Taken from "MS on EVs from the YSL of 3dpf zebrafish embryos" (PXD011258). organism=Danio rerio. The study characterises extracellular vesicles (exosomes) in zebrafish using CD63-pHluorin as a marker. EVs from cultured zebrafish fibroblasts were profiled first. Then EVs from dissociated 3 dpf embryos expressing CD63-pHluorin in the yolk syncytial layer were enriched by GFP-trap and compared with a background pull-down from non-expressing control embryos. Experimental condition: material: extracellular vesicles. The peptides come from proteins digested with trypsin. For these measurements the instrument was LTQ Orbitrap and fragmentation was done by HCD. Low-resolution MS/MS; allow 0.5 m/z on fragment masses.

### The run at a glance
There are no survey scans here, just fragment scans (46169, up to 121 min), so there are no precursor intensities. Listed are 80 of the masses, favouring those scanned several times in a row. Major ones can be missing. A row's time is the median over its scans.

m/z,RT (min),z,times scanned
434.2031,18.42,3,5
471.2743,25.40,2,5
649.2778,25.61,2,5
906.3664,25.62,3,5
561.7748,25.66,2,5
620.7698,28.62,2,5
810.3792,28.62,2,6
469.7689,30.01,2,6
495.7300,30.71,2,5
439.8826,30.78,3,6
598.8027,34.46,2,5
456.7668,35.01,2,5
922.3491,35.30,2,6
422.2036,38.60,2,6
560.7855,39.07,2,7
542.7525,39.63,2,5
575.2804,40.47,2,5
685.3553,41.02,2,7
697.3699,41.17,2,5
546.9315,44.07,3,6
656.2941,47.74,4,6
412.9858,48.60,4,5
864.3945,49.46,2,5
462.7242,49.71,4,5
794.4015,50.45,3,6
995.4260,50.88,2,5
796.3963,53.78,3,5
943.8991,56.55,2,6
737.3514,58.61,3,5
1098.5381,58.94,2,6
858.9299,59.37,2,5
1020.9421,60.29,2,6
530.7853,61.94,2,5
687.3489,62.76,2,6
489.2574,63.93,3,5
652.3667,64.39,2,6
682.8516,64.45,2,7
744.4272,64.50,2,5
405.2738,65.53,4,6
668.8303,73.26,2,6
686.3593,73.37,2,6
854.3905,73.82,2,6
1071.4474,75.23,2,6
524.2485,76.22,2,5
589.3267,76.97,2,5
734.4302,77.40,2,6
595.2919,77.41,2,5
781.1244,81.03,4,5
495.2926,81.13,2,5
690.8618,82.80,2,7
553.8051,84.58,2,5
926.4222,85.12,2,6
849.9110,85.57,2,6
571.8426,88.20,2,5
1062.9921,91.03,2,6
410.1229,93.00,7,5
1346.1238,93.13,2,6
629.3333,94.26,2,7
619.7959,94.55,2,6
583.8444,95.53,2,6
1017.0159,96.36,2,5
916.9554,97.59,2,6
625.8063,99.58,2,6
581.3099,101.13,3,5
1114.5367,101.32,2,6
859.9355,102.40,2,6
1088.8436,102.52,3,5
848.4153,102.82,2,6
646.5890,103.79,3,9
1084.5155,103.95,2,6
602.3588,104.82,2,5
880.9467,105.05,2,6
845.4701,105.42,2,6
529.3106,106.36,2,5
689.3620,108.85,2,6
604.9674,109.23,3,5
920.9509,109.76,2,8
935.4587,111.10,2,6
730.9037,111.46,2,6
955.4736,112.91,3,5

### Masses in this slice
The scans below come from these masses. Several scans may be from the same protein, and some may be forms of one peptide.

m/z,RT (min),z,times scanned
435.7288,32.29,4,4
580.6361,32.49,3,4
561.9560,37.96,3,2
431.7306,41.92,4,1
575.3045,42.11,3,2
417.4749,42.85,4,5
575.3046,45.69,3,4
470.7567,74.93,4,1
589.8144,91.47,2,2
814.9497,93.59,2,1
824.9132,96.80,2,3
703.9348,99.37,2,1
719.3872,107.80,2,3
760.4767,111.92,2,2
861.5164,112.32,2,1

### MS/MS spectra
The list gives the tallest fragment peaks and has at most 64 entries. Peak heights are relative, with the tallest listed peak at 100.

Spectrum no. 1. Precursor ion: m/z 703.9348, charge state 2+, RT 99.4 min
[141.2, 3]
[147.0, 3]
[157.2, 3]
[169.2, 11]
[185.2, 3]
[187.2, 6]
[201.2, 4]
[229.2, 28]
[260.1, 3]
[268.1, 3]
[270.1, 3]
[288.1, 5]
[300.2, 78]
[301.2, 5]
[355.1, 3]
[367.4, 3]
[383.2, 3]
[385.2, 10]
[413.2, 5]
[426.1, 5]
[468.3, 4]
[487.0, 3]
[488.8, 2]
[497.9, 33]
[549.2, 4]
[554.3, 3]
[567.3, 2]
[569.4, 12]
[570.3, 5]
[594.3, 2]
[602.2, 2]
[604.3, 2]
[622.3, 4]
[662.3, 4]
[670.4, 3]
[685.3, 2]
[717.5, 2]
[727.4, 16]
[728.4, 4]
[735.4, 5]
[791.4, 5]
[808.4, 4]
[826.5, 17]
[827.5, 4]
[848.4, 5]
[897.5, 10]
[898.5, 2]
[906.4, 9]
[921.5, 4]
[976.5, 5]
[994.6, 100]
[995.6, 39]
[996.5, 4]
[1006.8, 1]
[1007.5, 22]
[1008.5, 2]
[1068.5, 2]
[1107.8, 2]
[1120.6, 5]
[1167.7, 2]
What each peak is: y(1) = 147.0, y(2) = 260.1, y(5) = 569.4, y(6) = 670.4, y(7) = 727.4, y(8) = 826.5, y(9) = 897.5, y(10) = 994.6, y(10)^2+ = 497.9, y(11)^2+ = 554.3, b(2) = 229.2, b(3) = 300.2, b(4) = 413.2, y(10)-H2O = 976.5, b(7)-H2O = 662.3, a(2) = 201.2, a(4) = 385.2, y(5) M+1 = 570.3, y(7) M+1 = 728.4, y(8) M+1 = 827.5, y(9) M+1 = 898.5, y(10) M+1 = 995.6
Hits: {"LDALPAVGTPVIIK": "high"}
Source protein: Vitellogenin 1 (vtg1, Q1LWN2)

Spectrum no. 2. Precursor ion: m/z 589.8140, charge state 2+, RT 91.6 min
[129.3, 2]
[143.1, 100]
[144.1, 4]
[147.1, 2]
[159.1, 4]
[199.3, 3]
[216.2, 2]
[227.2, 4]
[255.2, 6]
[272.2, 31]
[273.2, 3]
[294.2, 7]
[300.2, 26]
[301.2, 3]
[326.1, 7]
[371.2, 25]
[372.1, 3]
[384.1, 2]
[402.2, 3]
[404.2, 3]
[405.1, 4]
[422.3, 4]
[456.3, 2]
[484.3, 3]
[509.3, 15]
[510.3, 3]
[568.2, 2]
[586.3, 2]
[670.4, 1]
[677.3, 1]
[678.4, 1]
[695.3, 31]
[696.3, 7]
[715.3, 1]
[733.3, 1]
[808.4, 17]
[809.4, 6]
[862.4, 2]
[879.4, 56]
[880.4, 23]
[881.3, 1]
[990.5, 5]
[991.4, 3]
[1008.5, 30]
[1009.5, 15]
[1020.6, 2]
What each peak is: y(1) = 147.1, y(2) = 294.2, y(3) = 422.3, y(4) = 509.3, y(4)^2+ = 255.2, y(5) = 695.3, y(6) = 808.4, y(7) = 879.4, y(8) = 1008.5, b(2) = 300.2, b(3) = 371.2, b(4) = 484.3, y(3)-H2O = 404.2, y(5)-H2O = 677.3, y(8)-H2O = 990.5, a(1) = 143.1, a(2) = 272.2, imm(W) = 159.1, b(3) M+1 = 372.1, y(4) M+1 = 510.3, y(5) M+1 = 696.3, y(6) M+1 = 809.4, y(7) M+1 = 880.4, y(8) M+1 = 1009.5
Hits: {"(+57.02)-IEAIWSQFK": "medium"}
Source protein: Vitellogenin 1 (vtg1, Q1LWN2), if the peptide is right

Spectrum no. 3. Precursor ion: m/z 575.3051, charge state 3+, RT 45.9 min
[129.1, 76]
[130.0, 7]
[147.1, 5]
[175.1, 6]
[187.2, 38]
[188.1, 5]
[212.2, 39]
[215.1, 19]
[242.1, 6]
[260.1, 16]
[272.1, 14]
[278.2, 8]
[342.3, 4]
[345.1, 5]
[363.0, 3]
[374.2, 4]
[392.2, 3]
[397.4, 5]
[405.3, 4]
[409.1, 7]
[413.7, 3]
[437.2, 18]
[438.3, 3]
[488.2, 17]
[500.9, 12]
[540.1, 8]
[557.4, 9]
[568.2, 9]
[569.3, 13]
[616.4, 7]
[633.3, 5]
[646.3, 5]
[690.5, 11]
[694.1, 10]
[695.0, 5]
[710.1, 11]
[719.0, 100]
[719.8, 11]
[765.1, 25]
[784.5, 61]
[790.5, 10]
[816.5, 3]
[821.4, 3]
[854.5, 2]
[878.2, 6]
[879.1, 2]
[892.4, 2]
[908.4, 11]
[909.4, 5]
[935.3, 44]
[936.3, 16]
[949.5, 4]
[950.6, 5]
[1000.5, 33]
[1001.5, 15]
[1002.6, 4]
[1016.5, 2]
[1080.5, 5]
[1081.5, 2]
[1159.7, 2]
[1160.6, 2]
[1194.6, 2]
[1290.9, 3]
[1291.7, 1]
What each peak is: y(1) = 147.1, y(2) = 278.2, y(4) = 488.2, y(5) = 616.4, y(7) = 816.5, y(9) = 1000.5, y(9)^2+ = 500.9, y(11) = 1194.6, y(12)^2+ = 633.3, y(13)^2+ = 690.5, y(14)^2+ = 719.0, y(15)^2+ = 784.5, b(3) = 345.1, b(8) = 821.4, b(9) = 908.4, y(14)-H2O^2+ = 710.1, a(1) or y(1)-H2O = 129.1, a(2) or y(2)-H2O = 260.1, b(9) M+1 = 909.4, y(9) M+1 = 1001.5
Hits: {"(+57.02)-VMGNAGHPSSLKPIMK": "fairly high"}
Source protein: Vitellogenin 1 (vtg1, Q1LWN2)

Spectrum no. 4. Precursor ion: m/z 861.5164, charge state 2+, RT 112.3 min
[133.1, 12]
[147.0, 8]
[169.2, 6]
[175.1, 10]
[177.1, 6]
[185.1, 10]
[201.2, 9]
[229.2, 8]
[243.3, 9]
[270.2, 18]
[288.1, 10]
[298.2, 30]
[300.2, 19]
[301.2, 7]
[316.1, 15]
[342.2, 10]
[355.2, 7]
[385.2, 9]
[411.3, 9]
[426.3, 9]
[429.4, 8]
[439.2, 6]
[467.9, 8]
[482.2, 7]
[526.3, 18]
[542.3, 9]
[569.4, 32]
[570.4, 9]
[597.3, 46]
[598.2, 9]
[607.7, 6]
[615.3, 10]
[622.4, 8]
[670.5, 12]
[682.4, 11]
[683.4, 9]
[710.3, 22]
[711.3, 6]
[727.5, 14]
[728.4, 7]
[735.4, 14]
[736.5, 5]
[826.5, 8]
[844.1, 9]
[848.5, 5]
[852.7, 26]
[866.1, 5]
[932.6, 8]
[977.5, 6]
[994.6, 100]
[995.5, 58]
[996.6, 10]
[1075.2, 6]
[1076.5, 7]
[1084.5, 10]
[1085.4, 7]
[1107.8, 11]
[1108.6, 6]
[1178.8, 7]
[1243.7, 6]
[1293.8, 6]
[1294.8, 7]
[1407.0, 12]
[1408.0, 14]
Relative to scan 1, the neutral mass is about 315.16 Da heavier. Shared peaks include scan 1's y(1), y(5), y(6), y(7), y(8) and y(10). Shifted by that mass: that scan's b(3) to 615.3 (b(5) here).
What each peak is: y(1) = 147.0, y(5) = 569.4, y(6) = 670.5, y(7) = 727.5, y(8) = 826.5, y(10) = 994.6, y(11) = 1107.8, y(12) = 1178.8, y(13) = 1293.8, y(14) = 1407.0, b(2) = 316.1, b(3) = 429.4, b(5) = 615.3, y(2)-NH3 = 243.3, y(3)-H2O = 355.2, b(2)-H2O = 298.2, b(3)-H2O = 411.3, b(4)-H2O = 526.3, b(5)-H2O = 597.3, b(6)-H2O = 710.3, a(1) = 175.1, a(2) = 288.1, parent-H2O^2+ = 852.7, y(5) M+1 = 570.4, b(5)-H2O M+1 = 598.2, b(6)-H2O M+1 = 711.3, y(11) M+1 = 1108.6
Hits: {"W(+15.99)LLDALPAVGTPVIIK": "medium"}
Source protein: Vitellogenin 1 (vtg1, Q1LWN2), if the peptide is right

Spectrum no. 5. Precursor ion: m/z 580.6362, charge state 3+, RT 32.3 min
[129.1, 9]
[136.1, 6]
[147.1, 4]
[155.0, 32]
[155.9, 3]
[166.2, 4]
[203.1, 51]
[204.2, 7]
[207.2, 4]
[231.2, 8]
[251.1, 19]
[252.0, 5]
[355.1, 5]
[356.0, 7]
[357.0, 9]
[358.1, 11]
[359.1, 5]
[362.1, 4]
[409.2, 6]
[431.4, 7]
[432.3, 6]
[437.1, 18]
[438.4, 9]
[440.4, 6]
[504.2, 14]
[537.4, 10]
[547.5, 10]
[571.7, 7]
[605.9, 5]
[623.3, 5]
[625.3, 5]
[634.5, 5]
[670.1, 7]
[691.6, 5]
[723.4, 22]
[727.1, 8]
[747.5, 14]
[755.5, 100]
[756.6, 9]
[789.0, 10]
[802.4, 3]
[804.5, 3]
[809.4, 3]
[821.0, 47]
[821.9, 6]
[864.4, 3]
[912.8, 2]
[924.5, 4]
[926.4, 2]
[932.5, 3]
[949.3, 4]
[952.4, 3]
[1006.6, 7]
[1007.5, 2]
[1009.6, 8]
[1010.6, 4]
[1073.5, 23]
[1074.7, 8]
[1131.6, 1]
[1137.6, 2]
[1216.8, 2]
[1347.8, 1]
Against scan 3, the neutral mass is about 15.99 Da heavier. The peaks in common include that scan's y(1). Moved by the same mass, divided by the ion's charge: that scan's y(4) to 504.2, y(14)^2+ to 727.1 (y(13)^2+ here).
What each peak is: y(1) = 147.1, y(4) = 504.2, y(6) = 802.4, y(9) = 1073.5, y(9)^2+ = 537.4, y(10)^2+ = 605.9, y(11)^2+ = 634.5, y(12)^2+ = 670.1, y(13)^2+ = 727.1, y(14)^2+ = 755.5, y(15)^2+ = 821.0, y(15)^3+ = 547.5, b(2) = 231.2, y(1)-H2O = 129.1, a(2) = 203.1, y(9) M+1 = 1074.7
Hits: {"VMGNAGHPSSLK(+57.02)PIM(+15.99)K": "medium"}
Source protein: Vitellogenin 1 (vtg1, Q1LWN2), if the peptide is right

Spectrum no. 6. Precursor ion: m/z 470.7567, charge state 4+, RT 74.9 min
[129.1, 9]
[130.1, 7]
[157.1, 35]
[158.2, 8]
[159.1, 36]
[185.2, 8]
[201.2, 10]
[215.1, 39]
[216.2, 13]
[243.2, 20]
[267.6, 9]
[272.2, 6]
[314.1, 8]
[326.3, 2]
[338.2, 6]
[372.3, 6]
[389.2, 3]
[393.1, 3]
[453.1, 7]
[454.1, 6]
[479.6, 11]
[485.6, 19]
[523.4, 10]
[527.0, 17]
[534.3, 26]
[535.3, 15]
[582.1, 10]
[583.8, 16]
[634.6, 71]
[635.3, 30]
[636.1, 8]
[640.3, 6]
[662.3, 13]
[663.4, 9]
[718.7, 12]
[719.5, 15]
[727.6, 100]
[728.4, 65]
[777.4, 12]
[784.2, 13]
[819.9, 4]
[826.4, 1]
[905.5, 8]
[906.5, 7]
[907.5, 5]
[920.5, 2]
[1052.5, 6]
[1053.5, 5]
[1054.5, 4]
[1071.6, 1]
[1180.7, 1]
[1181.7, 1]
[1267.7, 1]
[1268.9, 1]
What each peak is: y(2) = 338.2, y(4) = 534.3, y(4)^2+ = 267.6, y(5) = 662.3, y(6) = 777.4, y(6)^2+ = 389.2, y(7) = 905.5, y(7)^2+ = 453.1, y(8) = 1052.5, y(8)^2+ = 527.0, y(9) = 1180.7, y(10) = 1267.7, y(10)^2+ = 634.6, y(11)^2+ = 727.6, y(11)^3+ = 485.6, y(12)^2+ = 784.2, y(13)^2+ = 819.9, b(2) = 243.2, b(3) = 314.1, y(1)-H2O = 157.1, y(14)-H2O^3+ = 583.8, a(2) = 215.1, y(9)-H2O^2+ or y(9)-NH3^2+ = 582.1, y(11)-H2O^2+ or y(11)-NH3^2+ = 718.7, imm(W) = 159.1, y(8) M+1 = 1053.5
Hits: {"IEAIWSQFKDKPVYR": "high"}
Source protein: Vitellogenin 1 (vtg1, Q1LWN2)

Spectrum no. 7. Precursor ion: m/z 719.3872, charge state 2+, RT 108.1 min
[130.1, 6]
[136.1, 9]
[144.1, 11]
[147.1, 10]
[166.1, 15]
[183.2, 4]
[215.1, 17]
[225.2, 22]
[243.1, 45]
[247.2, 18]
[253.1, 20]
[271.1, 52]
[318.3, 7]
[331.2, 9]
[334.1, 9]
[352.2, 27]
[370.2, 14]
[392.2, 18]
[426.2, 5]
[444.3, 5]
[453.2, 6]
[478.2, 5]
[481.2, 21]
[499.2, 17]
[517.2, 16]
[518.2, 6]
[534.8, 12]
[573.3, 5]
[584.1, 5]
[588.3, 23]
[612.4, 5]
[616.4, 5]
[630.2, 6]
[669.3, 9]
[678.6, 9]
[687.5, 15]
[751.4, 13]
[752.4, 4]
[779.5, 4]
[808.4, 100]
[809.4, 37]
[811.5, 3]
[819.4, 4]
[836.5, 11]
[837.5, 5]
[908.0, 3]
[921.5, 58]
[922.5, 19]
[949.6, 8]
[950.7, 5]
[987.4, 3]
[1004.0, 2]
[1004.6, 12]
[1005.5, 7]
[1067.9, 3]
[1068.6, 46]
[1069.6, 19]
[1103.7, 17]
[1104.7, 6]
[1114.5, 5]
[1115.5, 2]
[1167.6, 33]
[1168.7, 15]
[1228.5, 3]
What each peak is: y(1) = 147.1, y(3) = 331.2, y(4) = 444.3, y(6) = 588.3, y(7) = 751.4, y(8) = 808.4, y(9) = 921.5, y(10) = 1068.6, y(10)^2+ = 534.8, y(11) = 1167.6, b(2) = 271.1, b(3) = 370.2, b(4) = 517.2, b(5) = 630.2, y(1)-NH3 = 130.1, b(2)-H2O = 253.1, b(3)-H2O = 352.2, b(4)-H2O = 499.2, b(5)-H2O = 612.4, b(6)-H2O = 669.3, a(1) = 144.1, a(2) = 243.1, imm(Y) = 136.1, b(4) M+1 = 518.2, y(7) M+1 = 752.4, y(8) M+1 = 809.4, y(9) M+1 = 922.5, y(10) M+1 = 1069.6, y(11) M+1 = 1168.7
Hits: {"(+42.01)-EVVM(+15.99)LGYGSLIAK": "low"}
Source protein: Vitellogenin 1 (vtg1, Q1LWN2), if the peptide is right

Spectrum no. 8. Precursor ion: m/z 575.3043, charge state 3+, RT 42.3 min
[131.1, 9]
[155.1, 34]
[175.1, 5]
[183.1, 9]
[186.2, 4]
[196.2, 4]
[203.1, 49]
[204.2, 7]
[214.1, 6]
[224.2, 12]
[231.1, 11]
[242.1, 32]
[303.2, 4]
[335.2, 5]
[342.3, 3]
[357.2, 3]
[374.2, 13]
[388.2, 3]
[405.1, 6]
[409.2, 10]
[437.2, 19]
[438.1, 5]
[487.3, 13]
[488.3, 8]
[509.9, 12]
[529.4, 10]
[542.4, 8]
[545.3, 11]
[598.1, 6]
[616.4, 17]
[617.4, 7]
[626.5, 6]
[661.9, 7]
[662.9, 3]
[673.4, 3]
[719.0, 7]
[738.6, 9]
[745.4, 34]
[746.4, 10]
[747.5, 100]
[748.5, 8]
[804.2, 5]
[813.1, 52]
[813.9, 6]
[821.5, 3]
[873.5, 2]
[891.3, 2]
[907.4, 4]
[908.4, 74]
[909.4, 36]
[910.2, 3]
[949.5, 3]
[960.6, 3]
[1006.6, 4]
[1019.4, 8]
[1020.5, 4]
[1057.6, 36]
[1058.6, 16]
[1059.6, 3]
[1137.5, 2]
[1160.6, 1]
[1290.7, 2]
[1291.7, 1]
What each peak is: y(2) = 335.2, y(4) = 545.3, y(5) = 673.4, y(7) = 873.5, y(7)^2+ = 437.2, y(8) = 960.6, y(9) = 1057.6, y(9)^2+ = 529.4, y(10)^2+ = 598.1, y(11)^2+ = 626.5, y(12)^2+ = 661.9, y(13)^2+ = 719.0, y(14)^2+ = 747.5, y(15)^2+ = 813.1, y(15)^3+ = 542.4, b(2) = 231.1, y(1)-H2O = 186.2, y(14)-H2O^2+ = 738.6, a(2) = 203.1, y(9) M+1 = 1058.6
Hits: {"VMGNAGHPSSLKPIMK(+57.02)": "low", "VMGNAGHPSSLKPIM(+57.02)K": "very low"}
These differ only in where the modification sits.
Source protein: Vitellogenin 1 (vtg1, Q1LWN2), if the peptide is right

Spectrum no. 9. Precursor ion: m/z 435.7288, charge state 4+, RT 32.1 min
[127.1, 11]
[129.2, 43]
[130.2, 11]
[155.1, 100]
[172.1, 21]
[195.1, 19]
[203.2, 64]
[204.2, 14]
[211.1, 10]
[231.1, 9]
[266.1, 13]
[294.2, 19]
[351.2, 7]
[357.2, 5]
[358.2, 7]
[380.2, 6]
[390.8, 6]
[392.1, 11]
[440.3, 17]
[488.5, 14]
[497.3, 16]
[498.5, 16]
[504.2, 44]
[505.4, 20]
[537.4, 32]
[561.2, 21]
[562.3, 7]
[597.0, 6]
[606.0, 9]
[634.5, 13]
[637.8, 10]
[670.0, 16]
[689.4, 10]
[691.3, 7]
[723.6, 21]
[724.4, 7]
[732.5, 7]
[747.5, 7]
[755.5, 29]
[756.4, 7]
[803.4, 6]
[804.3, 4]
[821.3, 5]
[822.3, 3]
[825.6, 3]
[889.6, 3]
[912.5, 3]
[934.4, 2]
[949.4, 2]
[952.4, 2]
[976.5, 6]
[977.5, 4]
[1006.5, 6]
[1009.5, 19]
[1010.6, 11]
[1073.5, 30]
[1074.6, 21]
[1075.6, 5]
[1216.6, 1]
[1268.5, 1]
What each peak is: y(2) = 294.2, y(4) = 504.2, y(5) = 689.4, y(7) = 889.6, y(8) = 976.5, y(8)^2+ = 488.5, y(9) = 1073.5, y(9)^2+ = 537.4, y(10)^2+ = 606.0, y(11)^2+ = 634.5, y(12)^2+ = 670.0, y(14)^2+ = 755.5, y(15)^2+ = 821.3, b(2) = 231.1, y(1)-H2O = 129.2, y(10)-H2O^2+ = 597.0, a(2) = 203.2, y(4) M+1 = 505.4, y(8) M+1 = 977.5, y(9) M+1 = 1074.6
Hits: {"VMGNAGHPSSLK(+57.02)PIM(+15.99)K": "medium"}
Source protein: Vitellogenin 1 (vtg1, Q1LWN2), if the peptide is right

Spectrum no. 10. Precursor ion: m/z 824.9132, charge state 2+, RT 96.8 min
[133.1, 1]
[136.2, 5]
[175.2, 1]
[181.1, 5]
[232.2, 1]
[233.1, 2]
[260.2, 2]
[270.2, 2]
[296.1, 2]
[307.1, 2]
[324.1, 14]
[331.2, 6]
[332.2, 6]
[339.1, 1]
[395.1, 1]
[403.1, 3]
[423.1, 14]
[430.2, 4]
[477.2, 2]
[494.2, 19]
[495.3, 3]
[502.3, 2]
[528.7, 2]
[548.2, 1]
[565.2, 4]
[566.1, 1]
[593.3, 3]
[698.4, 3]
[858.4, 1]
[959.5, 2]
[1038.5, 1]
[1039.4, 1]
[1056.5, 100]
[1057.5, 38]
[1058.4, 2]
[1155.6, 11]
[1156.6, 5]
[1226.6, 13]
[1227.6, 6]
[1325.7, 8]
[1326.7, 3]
What each peak is: y(1) = 175.2, y(6) = 698.4, y(7)^2+ = 430.2, y(9) = 1056.5, y(9)^2+ = 528.7, y(10) = 1155.6, y(11) = 1226.6, y(12) = 1325.7, b(2) = 324.1, b(3) = 423.1, b(4) = 494.2, b(5) = 593.3, y(9)-H2O = 1038.5, b(4)-NH3 = 477.2, a(2) = 296.1, a(3) = 395.1, a(5) = 565.2, b(4) M+1 = 495.3, y(9) M+1 = 1057.5, y(10) M+1 = 1156.6, y(11) M+1 = 1227.6, y(12) M+1 = 1326.7
Hits: {"YC(+57.02)VAVPTC(+57.02)PAELLR": "high"}
Source protein: Vitellogenin 1 (vtg1, Q1LWN2)

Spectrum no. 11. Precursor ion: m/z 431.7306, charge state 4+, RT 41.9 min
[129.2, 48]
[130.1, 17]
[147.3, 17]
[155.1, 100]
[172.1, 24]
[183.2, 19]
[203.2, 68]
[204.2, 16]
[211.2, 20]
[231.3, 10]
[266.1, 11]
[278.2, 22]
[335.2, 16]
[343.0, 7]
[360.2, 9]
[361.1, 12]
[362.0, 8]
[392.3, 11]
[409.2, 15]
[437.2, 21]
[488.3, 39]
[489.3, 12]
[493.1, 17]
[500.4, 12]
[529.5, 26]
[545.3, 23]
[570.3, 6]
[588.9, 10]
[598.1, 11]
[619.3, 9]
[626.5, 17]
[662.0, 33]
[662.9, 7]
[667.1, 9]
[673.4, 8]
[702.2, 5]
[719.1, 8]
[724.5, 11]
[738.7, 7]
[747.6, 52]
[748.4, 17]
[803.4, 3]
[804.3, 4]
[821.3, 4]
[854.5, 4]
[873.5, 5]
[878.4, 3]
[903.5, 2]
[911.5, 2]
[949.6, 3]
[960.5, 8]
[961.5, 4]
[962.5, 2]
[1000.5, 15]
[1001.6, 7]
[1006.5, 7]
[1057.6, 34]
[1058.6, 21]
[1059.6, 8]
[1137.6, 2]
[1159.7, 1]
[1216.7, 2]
The same neutral mass as scan 3, at another charge, but 4 min earlier. A modification may sit on another residue here, which would move the fragments between the two sites. The peaks in common include scan 3's y(1), y(2) and y(4).
What each peak is: y(1) = 147.3, y(2) = 278.2, y(4) = 488.3, y(5) = 673.4, y(7) = 873.5, y(8) = 960.5, y(9) = 1057.6, y(9)^2+ = 529.5, y(10)^2+ = 598.1, y(11)^2+ = 626.5, y(12)^2+ = 662.0, y(13)^2+ = 719.1, y(14)^2+ = 747.6, b(2) = 231.3, b(12)^2+ = 619.3, y(1)-H2O = 129.2, y(10)-H2O^2+ = 588.9, a(2) = 203.2, b(7) or b(13)^2+ = 667.1, y(4) M+1 = 489.3, y(8) M+1 = 961.5, y(9) M+1 = 1058.6
Hits: {"VMGNAGHPSSLK(+57.02)PIMK": "medium"}
Source protein: Vitellogenin 1 (vtg1, Q1LWN2), if the peptide is right

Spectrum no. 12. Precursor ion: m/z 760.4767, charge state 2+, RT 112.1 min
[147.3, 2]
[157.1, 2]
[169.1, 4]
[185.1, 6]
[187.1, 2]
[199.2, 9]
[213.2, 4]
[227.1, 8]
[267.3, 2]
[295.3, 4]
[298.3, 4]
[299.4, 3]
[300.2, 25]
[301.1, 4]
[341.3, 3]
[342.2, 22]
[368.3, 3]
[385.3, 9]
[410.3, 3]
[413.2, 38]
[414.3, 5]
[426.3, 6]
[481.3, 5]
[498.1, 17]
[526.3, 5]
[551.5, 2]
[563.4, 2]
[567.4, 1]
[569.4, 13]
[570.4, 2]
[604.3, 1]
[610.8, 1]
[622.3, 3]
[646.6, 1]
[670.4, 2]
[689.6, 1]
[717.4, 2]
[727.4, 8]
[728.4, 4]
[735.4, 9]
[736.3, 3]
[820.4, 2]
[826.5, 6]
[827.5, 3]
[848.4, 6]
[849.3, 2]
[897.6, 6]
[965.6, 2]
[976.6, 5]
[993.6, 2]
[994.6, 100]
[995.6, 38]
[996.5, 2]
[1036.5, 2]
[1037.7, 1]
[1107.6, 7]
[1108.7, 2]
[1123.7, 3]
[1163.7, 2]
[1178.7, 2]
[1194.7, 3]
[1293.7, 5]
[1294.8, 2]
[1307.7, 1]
Relative to scan 1, this peptide measures about 113.08 Da heavier. The peaks in common include that scan's y(5), y(6), y(7), y(8), y(9), y(10) and y(10)^2+. Moved by the same mass: scan 1's b(2) to 342.2 (b(3) here), b(3) to 413.2 (b(4) here), b(4) to 526.3 (b(5) here).
What each peak is: y(5) = 569.4, y(6) = 670.4, y(7) = 727.4, y(8) = 826.5, y(9) = 897.6, y(10) = 994.6, y(10)^2+ = 498.1, y(11) = 1107.6, y(13) = 1293.7, b(2) = 227.1, b(3) = 342.2, b(4) = 413.2, b(5) = 526.3, y(10)-H2O = 976.6, a(2) = 199.2, a(4) = 385.3, b(4) M+1 = 414.3, y(5) M+1 = 570.4, y(7) M+1 = 728.4, y(8) M+1 = 827.5, y(10) M+1 = 995.6, y(11) M+1 = 1108.7, y(13) M+1 = 1294.8
Hits: {"LLDALPAVGTPVIIK": "high"}
Source protein: Vitellogenin 1 (vtg1, Q1LWN2)

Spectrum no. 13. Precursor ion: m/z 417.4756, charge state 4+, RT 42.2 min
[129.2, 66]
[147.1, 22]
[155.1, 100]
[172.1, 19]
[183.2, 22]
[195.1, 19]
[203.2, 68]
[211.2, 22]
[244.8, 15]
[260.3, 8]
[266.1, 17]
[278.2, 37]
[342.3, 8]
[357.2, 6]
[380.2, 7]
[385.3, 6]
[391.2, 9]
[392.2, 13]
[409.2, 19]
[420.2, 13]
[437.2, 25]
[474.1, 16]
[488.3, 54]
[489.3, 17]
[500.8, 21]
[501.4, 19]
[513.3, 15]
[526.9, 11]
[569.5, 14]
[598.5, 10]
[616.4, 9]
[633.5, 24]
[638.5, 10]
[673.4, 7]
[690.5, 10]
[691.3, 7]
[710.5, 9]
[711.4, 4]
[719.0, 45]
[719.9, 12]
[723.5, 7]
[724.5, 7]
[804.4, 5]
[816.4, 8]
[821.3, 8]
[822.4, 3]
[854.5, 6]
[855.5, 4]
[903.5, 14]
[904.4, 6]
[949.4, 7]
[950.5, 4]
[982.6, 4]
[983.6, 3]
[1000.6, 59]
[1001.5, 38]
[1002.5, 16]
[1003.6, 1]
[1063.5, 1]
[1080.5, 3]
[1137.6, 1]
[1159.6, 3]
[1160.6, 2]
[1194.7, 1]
Relative to scan 3, the neutral mass is about 57.02 Da lighter. Recurring here: that scan's y(5), y(7), y(9), y(9)^2+, y(11), y(12)^2+, y(13)^2+ and y(14)^2+.
What each peak is: y(1) = 147.1, y(2) = 278.2, y(3) = 391.2, y(4) = 488.3, y(4)^2+ = 244.8, y(5) = 616.4, y(7) = 816.4, y(8) = 903.5, y(9) = 1000.6, y(9)^2+ = 500.8, y(10) = 1137.6, y(10)^2+ = 569.5, y(10)^3+ = 380.2, y(11) = 1194.7, y(12)^2+ = 633.5, y(13)^2+ = 690.5, y(14)^2+ = 719.0, y(1)-H2O = 129.2, y(9)-H2O = 982.6, b(4)-NH3 = 385.3, b(6)-NH3 = 513.3, a(2) = 203.2, a(3) or y(2)-H2O = 260.3, y(4) M+1 = 489.3, y(8) M+1 = 904.4, y(9)-H2O M+1 = 983.6, y(9) M+1 = 1001.5
Hits: {"VMGNAGHPSSLKPIMK": "high"}
Source protein: Vitellogenin 1 (vtg1, Q1LWN2)

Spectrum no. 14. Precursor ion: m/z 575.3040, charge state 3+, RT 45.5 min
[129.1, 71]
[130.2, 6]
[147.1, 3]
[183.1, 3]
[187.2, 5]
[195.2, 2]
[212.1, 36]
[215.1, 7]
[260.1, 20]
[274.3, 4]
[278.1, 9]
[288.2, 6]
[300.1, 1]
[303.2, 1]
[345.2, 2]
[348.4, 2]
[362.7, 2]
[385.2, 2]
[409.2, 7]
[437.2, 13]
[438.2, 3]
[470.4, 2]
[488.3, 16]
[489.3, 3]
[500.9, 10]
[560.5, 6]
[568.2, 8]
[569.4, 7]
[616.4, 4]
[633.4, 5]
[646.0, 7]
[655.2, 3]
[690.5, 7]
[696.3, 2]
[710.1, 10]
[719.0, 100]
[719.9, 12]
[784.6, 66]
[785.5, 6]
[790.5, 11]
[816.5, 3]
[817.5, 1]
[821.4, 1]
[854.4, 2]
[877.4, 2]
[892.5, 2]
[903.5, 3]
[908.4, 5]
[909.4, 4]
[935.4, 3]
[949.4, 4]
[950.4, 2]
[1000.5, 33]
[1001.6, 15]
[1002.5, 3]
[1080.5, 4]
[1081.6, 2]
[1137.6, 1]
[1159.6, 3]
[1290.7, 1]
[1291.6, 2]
The same precursor as scan 3 and at about the same time. Recurring here: that scan's y(5), y(7), y(9), y(9)^2+, y(12)^2+, y(13)^2+, y(14)^2+ and y(15)^2+.
What each peak is: y(1) = 147.1, y(2) = 278.1, y(4) = 488.3, y(5) = 616.4, y(7) = 816.5, y(8) = 903.5, y(9) = 1000.5, y(9)^2+ = 500.9, y(10) = 1137.6, y(12)^2+ = 633.4, y(13)^2+ = 690.5, y(14)^2+ = 719.0, y(15)^2+ = 784.6, b(2) = 288.2, b(7)^2+ = 362.7, b(8) = 821.4, b(9) = 908.4, y(14)-H2O^2+ = 710.1, a(7) = 696.3, a(1) or y(1)-H2O = 129.1, a(2) or y(2)-H2O = 260.1, y(4) M+1 = 489.3, y(7) M+1 = 817.5, y(9) M+1 = 1001.6
Hits: {"(+57.02)-VMGNAGHPSSLKPIMK": "fairly high"}
Source protein: Vitellogenin 1 (vtg1, Q1LWN2)

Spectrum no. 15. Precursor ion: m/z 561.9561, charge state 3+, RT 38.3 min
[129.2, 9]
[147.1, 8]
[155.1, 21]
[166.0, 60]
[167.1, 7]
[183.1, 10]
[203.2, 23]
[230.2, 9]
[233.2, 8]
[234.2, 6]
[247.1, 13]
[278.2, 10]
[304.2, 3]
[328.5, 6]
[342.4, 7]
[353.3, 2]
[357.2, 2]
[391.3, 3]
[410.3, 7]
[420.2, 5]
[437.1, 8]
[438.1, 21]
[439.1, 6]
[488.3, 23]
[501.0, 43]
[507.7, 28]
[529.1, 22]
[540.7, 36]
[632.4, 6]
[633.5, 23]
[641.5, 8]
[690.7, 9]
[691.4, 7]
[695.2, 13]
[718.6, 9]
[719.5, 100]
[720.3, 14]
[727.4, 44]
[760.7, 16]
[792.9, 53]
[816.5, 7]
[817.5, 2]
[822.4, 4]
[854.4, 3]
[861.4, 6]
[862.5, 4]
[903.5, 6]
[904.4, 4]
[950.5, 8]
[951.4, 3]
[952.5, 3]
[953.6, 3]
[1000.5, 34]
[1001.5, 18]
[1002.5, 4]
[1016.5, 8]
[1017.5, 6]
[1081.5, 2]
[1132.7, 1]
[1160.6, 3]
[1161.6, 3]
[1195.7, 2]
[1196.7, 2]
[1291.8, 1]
Compared with scan 13, this peptide measures about 16.97 Da heavier. The peaks in common include that scan's y(4), y(7), y(8), y(9), y(9)^2+, y(12)^2+, y(13)^2+ and y(14)^2+.
What each peak is: y(1) = 147.1, y(2) = 278.2, y(4) = 488.3, y(7) = 816.5, y(8) = 903.5, y(9) = 1000.5, y(9)^2+ = 501.0, y(12)^2+ = 633.5, y(13)^2+ = 690.7, y(14)^2+ = 719.5, y(15)^2+ = 792.9, b(2) = 247.1, b(3) = 304.2, y(1)-H2O = 129.2, y(15)^3+ or b(6)-H2O = 529.1, b(15)-H2O^2+ or b(15)-NH3^2+ = 760.7, y(7) M+1 = 817.5, y(8) M+1 = 904.4, y(9) M+1 = 1001.5
Hits: {"VM(+15.99)GN(+0.98)AGHPSSLKPIMK": "fairly high"}
Source protein: Vitellogenin 1 (vtg1, Q1LWN2)

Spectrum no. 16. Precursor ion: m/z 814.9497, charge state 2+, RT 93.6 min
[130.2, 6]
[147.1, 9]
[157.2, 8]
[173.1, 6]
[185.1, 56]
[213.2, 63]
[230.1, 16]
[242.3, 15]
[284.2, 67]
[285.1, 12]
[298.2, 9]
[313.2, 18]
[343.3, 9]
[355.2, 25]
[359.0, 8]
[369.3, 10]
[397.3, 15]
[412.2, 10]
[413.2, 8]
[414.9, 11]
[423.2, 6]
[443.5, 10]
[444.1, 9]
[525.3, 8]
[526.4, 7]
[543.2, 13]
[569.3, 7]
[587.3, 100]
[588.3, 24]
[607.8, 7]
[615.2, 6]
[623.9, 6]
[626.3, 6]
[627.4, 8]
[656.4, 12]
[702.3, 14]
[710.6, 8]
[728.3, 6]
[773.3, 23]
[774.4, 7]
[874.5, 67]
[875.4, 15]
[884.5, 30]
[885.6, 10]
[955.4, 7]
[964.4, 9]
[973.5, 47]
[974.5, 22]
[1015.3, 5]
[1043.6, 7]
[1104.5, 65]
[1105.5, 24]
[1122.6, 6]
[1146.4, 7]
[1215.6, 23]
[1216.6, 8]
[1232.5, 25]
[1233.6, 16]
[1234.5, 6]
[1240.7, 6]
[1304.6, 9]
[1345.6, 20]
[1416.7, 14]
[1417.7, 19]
What each peak is: y(1) = 147.1, y(5) = 587.3, y(6) = 702.3, y(7) = 773.3, y(8) = 874.5, y(9) = 973.5, y(10) = 1104.5, y(11) = 1232.5, y(12) = 1345.6, y(13) = 1416.7, b(2) = 213.2, b(3) = 284.2, b(4) = 397.3, b(5) = 525.3, b(6) = 656.4, y(3)-H2O = 343.3, y(5)-H2O = 569.3, y(9)-H2O = 955.4, y(11)-NH3 = 1215.6, y(11)-H2O^2+ = 607.8, b(11)-NH3 = 1122.6, a(2) = 185.1, a(4) = 369.3, a(12) = 1240.7, y(5) M+1 = 588.3, y(7) M+1 = 774.4, y(8) M+1 = 875.4, y(9) M+1 = 974.5, y(10) M+1 = 1105.5, y(11)-NH3 M+1 = 1216.6, y(11) M+1 = 1233.6
Hits: {"VIALQMVTADPETIK": "high"}
Source protein: Vitellogenin 1 (vtg1, Q1LWN2)

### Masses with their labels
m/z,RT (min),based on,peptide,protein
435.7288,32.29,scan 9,VMGNAGHPSSLK(+57.02)PIM(+15.99)K (uncertain),"vtg1, if the peptide is right"
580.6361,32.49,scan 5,VMGNAGHPSSLK(+57.02)PIM(+15.99)K (uncertain),"vtg1, if the peptide is right"
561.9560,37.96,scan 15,VM(+15.99)GN(+0.98)AGHPSSLKPIMK,vtg1
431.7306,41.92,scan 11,VMGNAGHPSSLK(+57.02)PIMK (uncertain),"vtg1, if the peptide is right"
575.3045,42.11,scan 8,VMGNAGHPSSLKPIMK(+57.02) (uncertain),"vtg1, if the peptide is right"
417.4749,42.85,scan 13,VMGNAGHPSSLKPIMK,vtg1
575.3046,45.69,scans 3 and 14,(+57.02)-VMGNAGHPSSLKPIMK,vtg1
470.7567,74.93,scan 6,IEAIWSQFKDKPVYR,vtg1
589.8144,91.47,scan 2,(+57.02)-IEAIWSQFK (uncertain),"vtg1, if the peptide is right"
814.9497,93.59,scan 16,VIALQMVTADPETIK,vtg1
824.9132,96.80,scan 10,YC(+57.02)VAVPTC(+57.02)PAELLR,vtg1
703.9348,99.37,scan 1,LDALPAVGTPVIIK,vtg1
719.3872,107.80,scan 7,(+42.01)-EVVM(+15.99)LGYGSLIAK (only a guess),"vtg1, if the peptide is right"
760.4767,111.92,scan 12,LLDALPAVGTPVIIK,vtg1
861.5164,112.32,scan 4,W(+15.99)LLDALPAVGTPVIIK (uncertain),"vtg1, if the peptide is right"

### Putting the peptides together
- Scans 1, 3, 6, 10, 12, 13, 14, 15 and 16: 6 peptides of Vitellogenin 1 (vtg1, Q1LWN2). These scans cover residues 348-362, 365-379, 400-414, 446-459 and 483-498 of its 1362 residues. Scans 2, 4, 5, 7, 8, 9 and 11 may belong here too.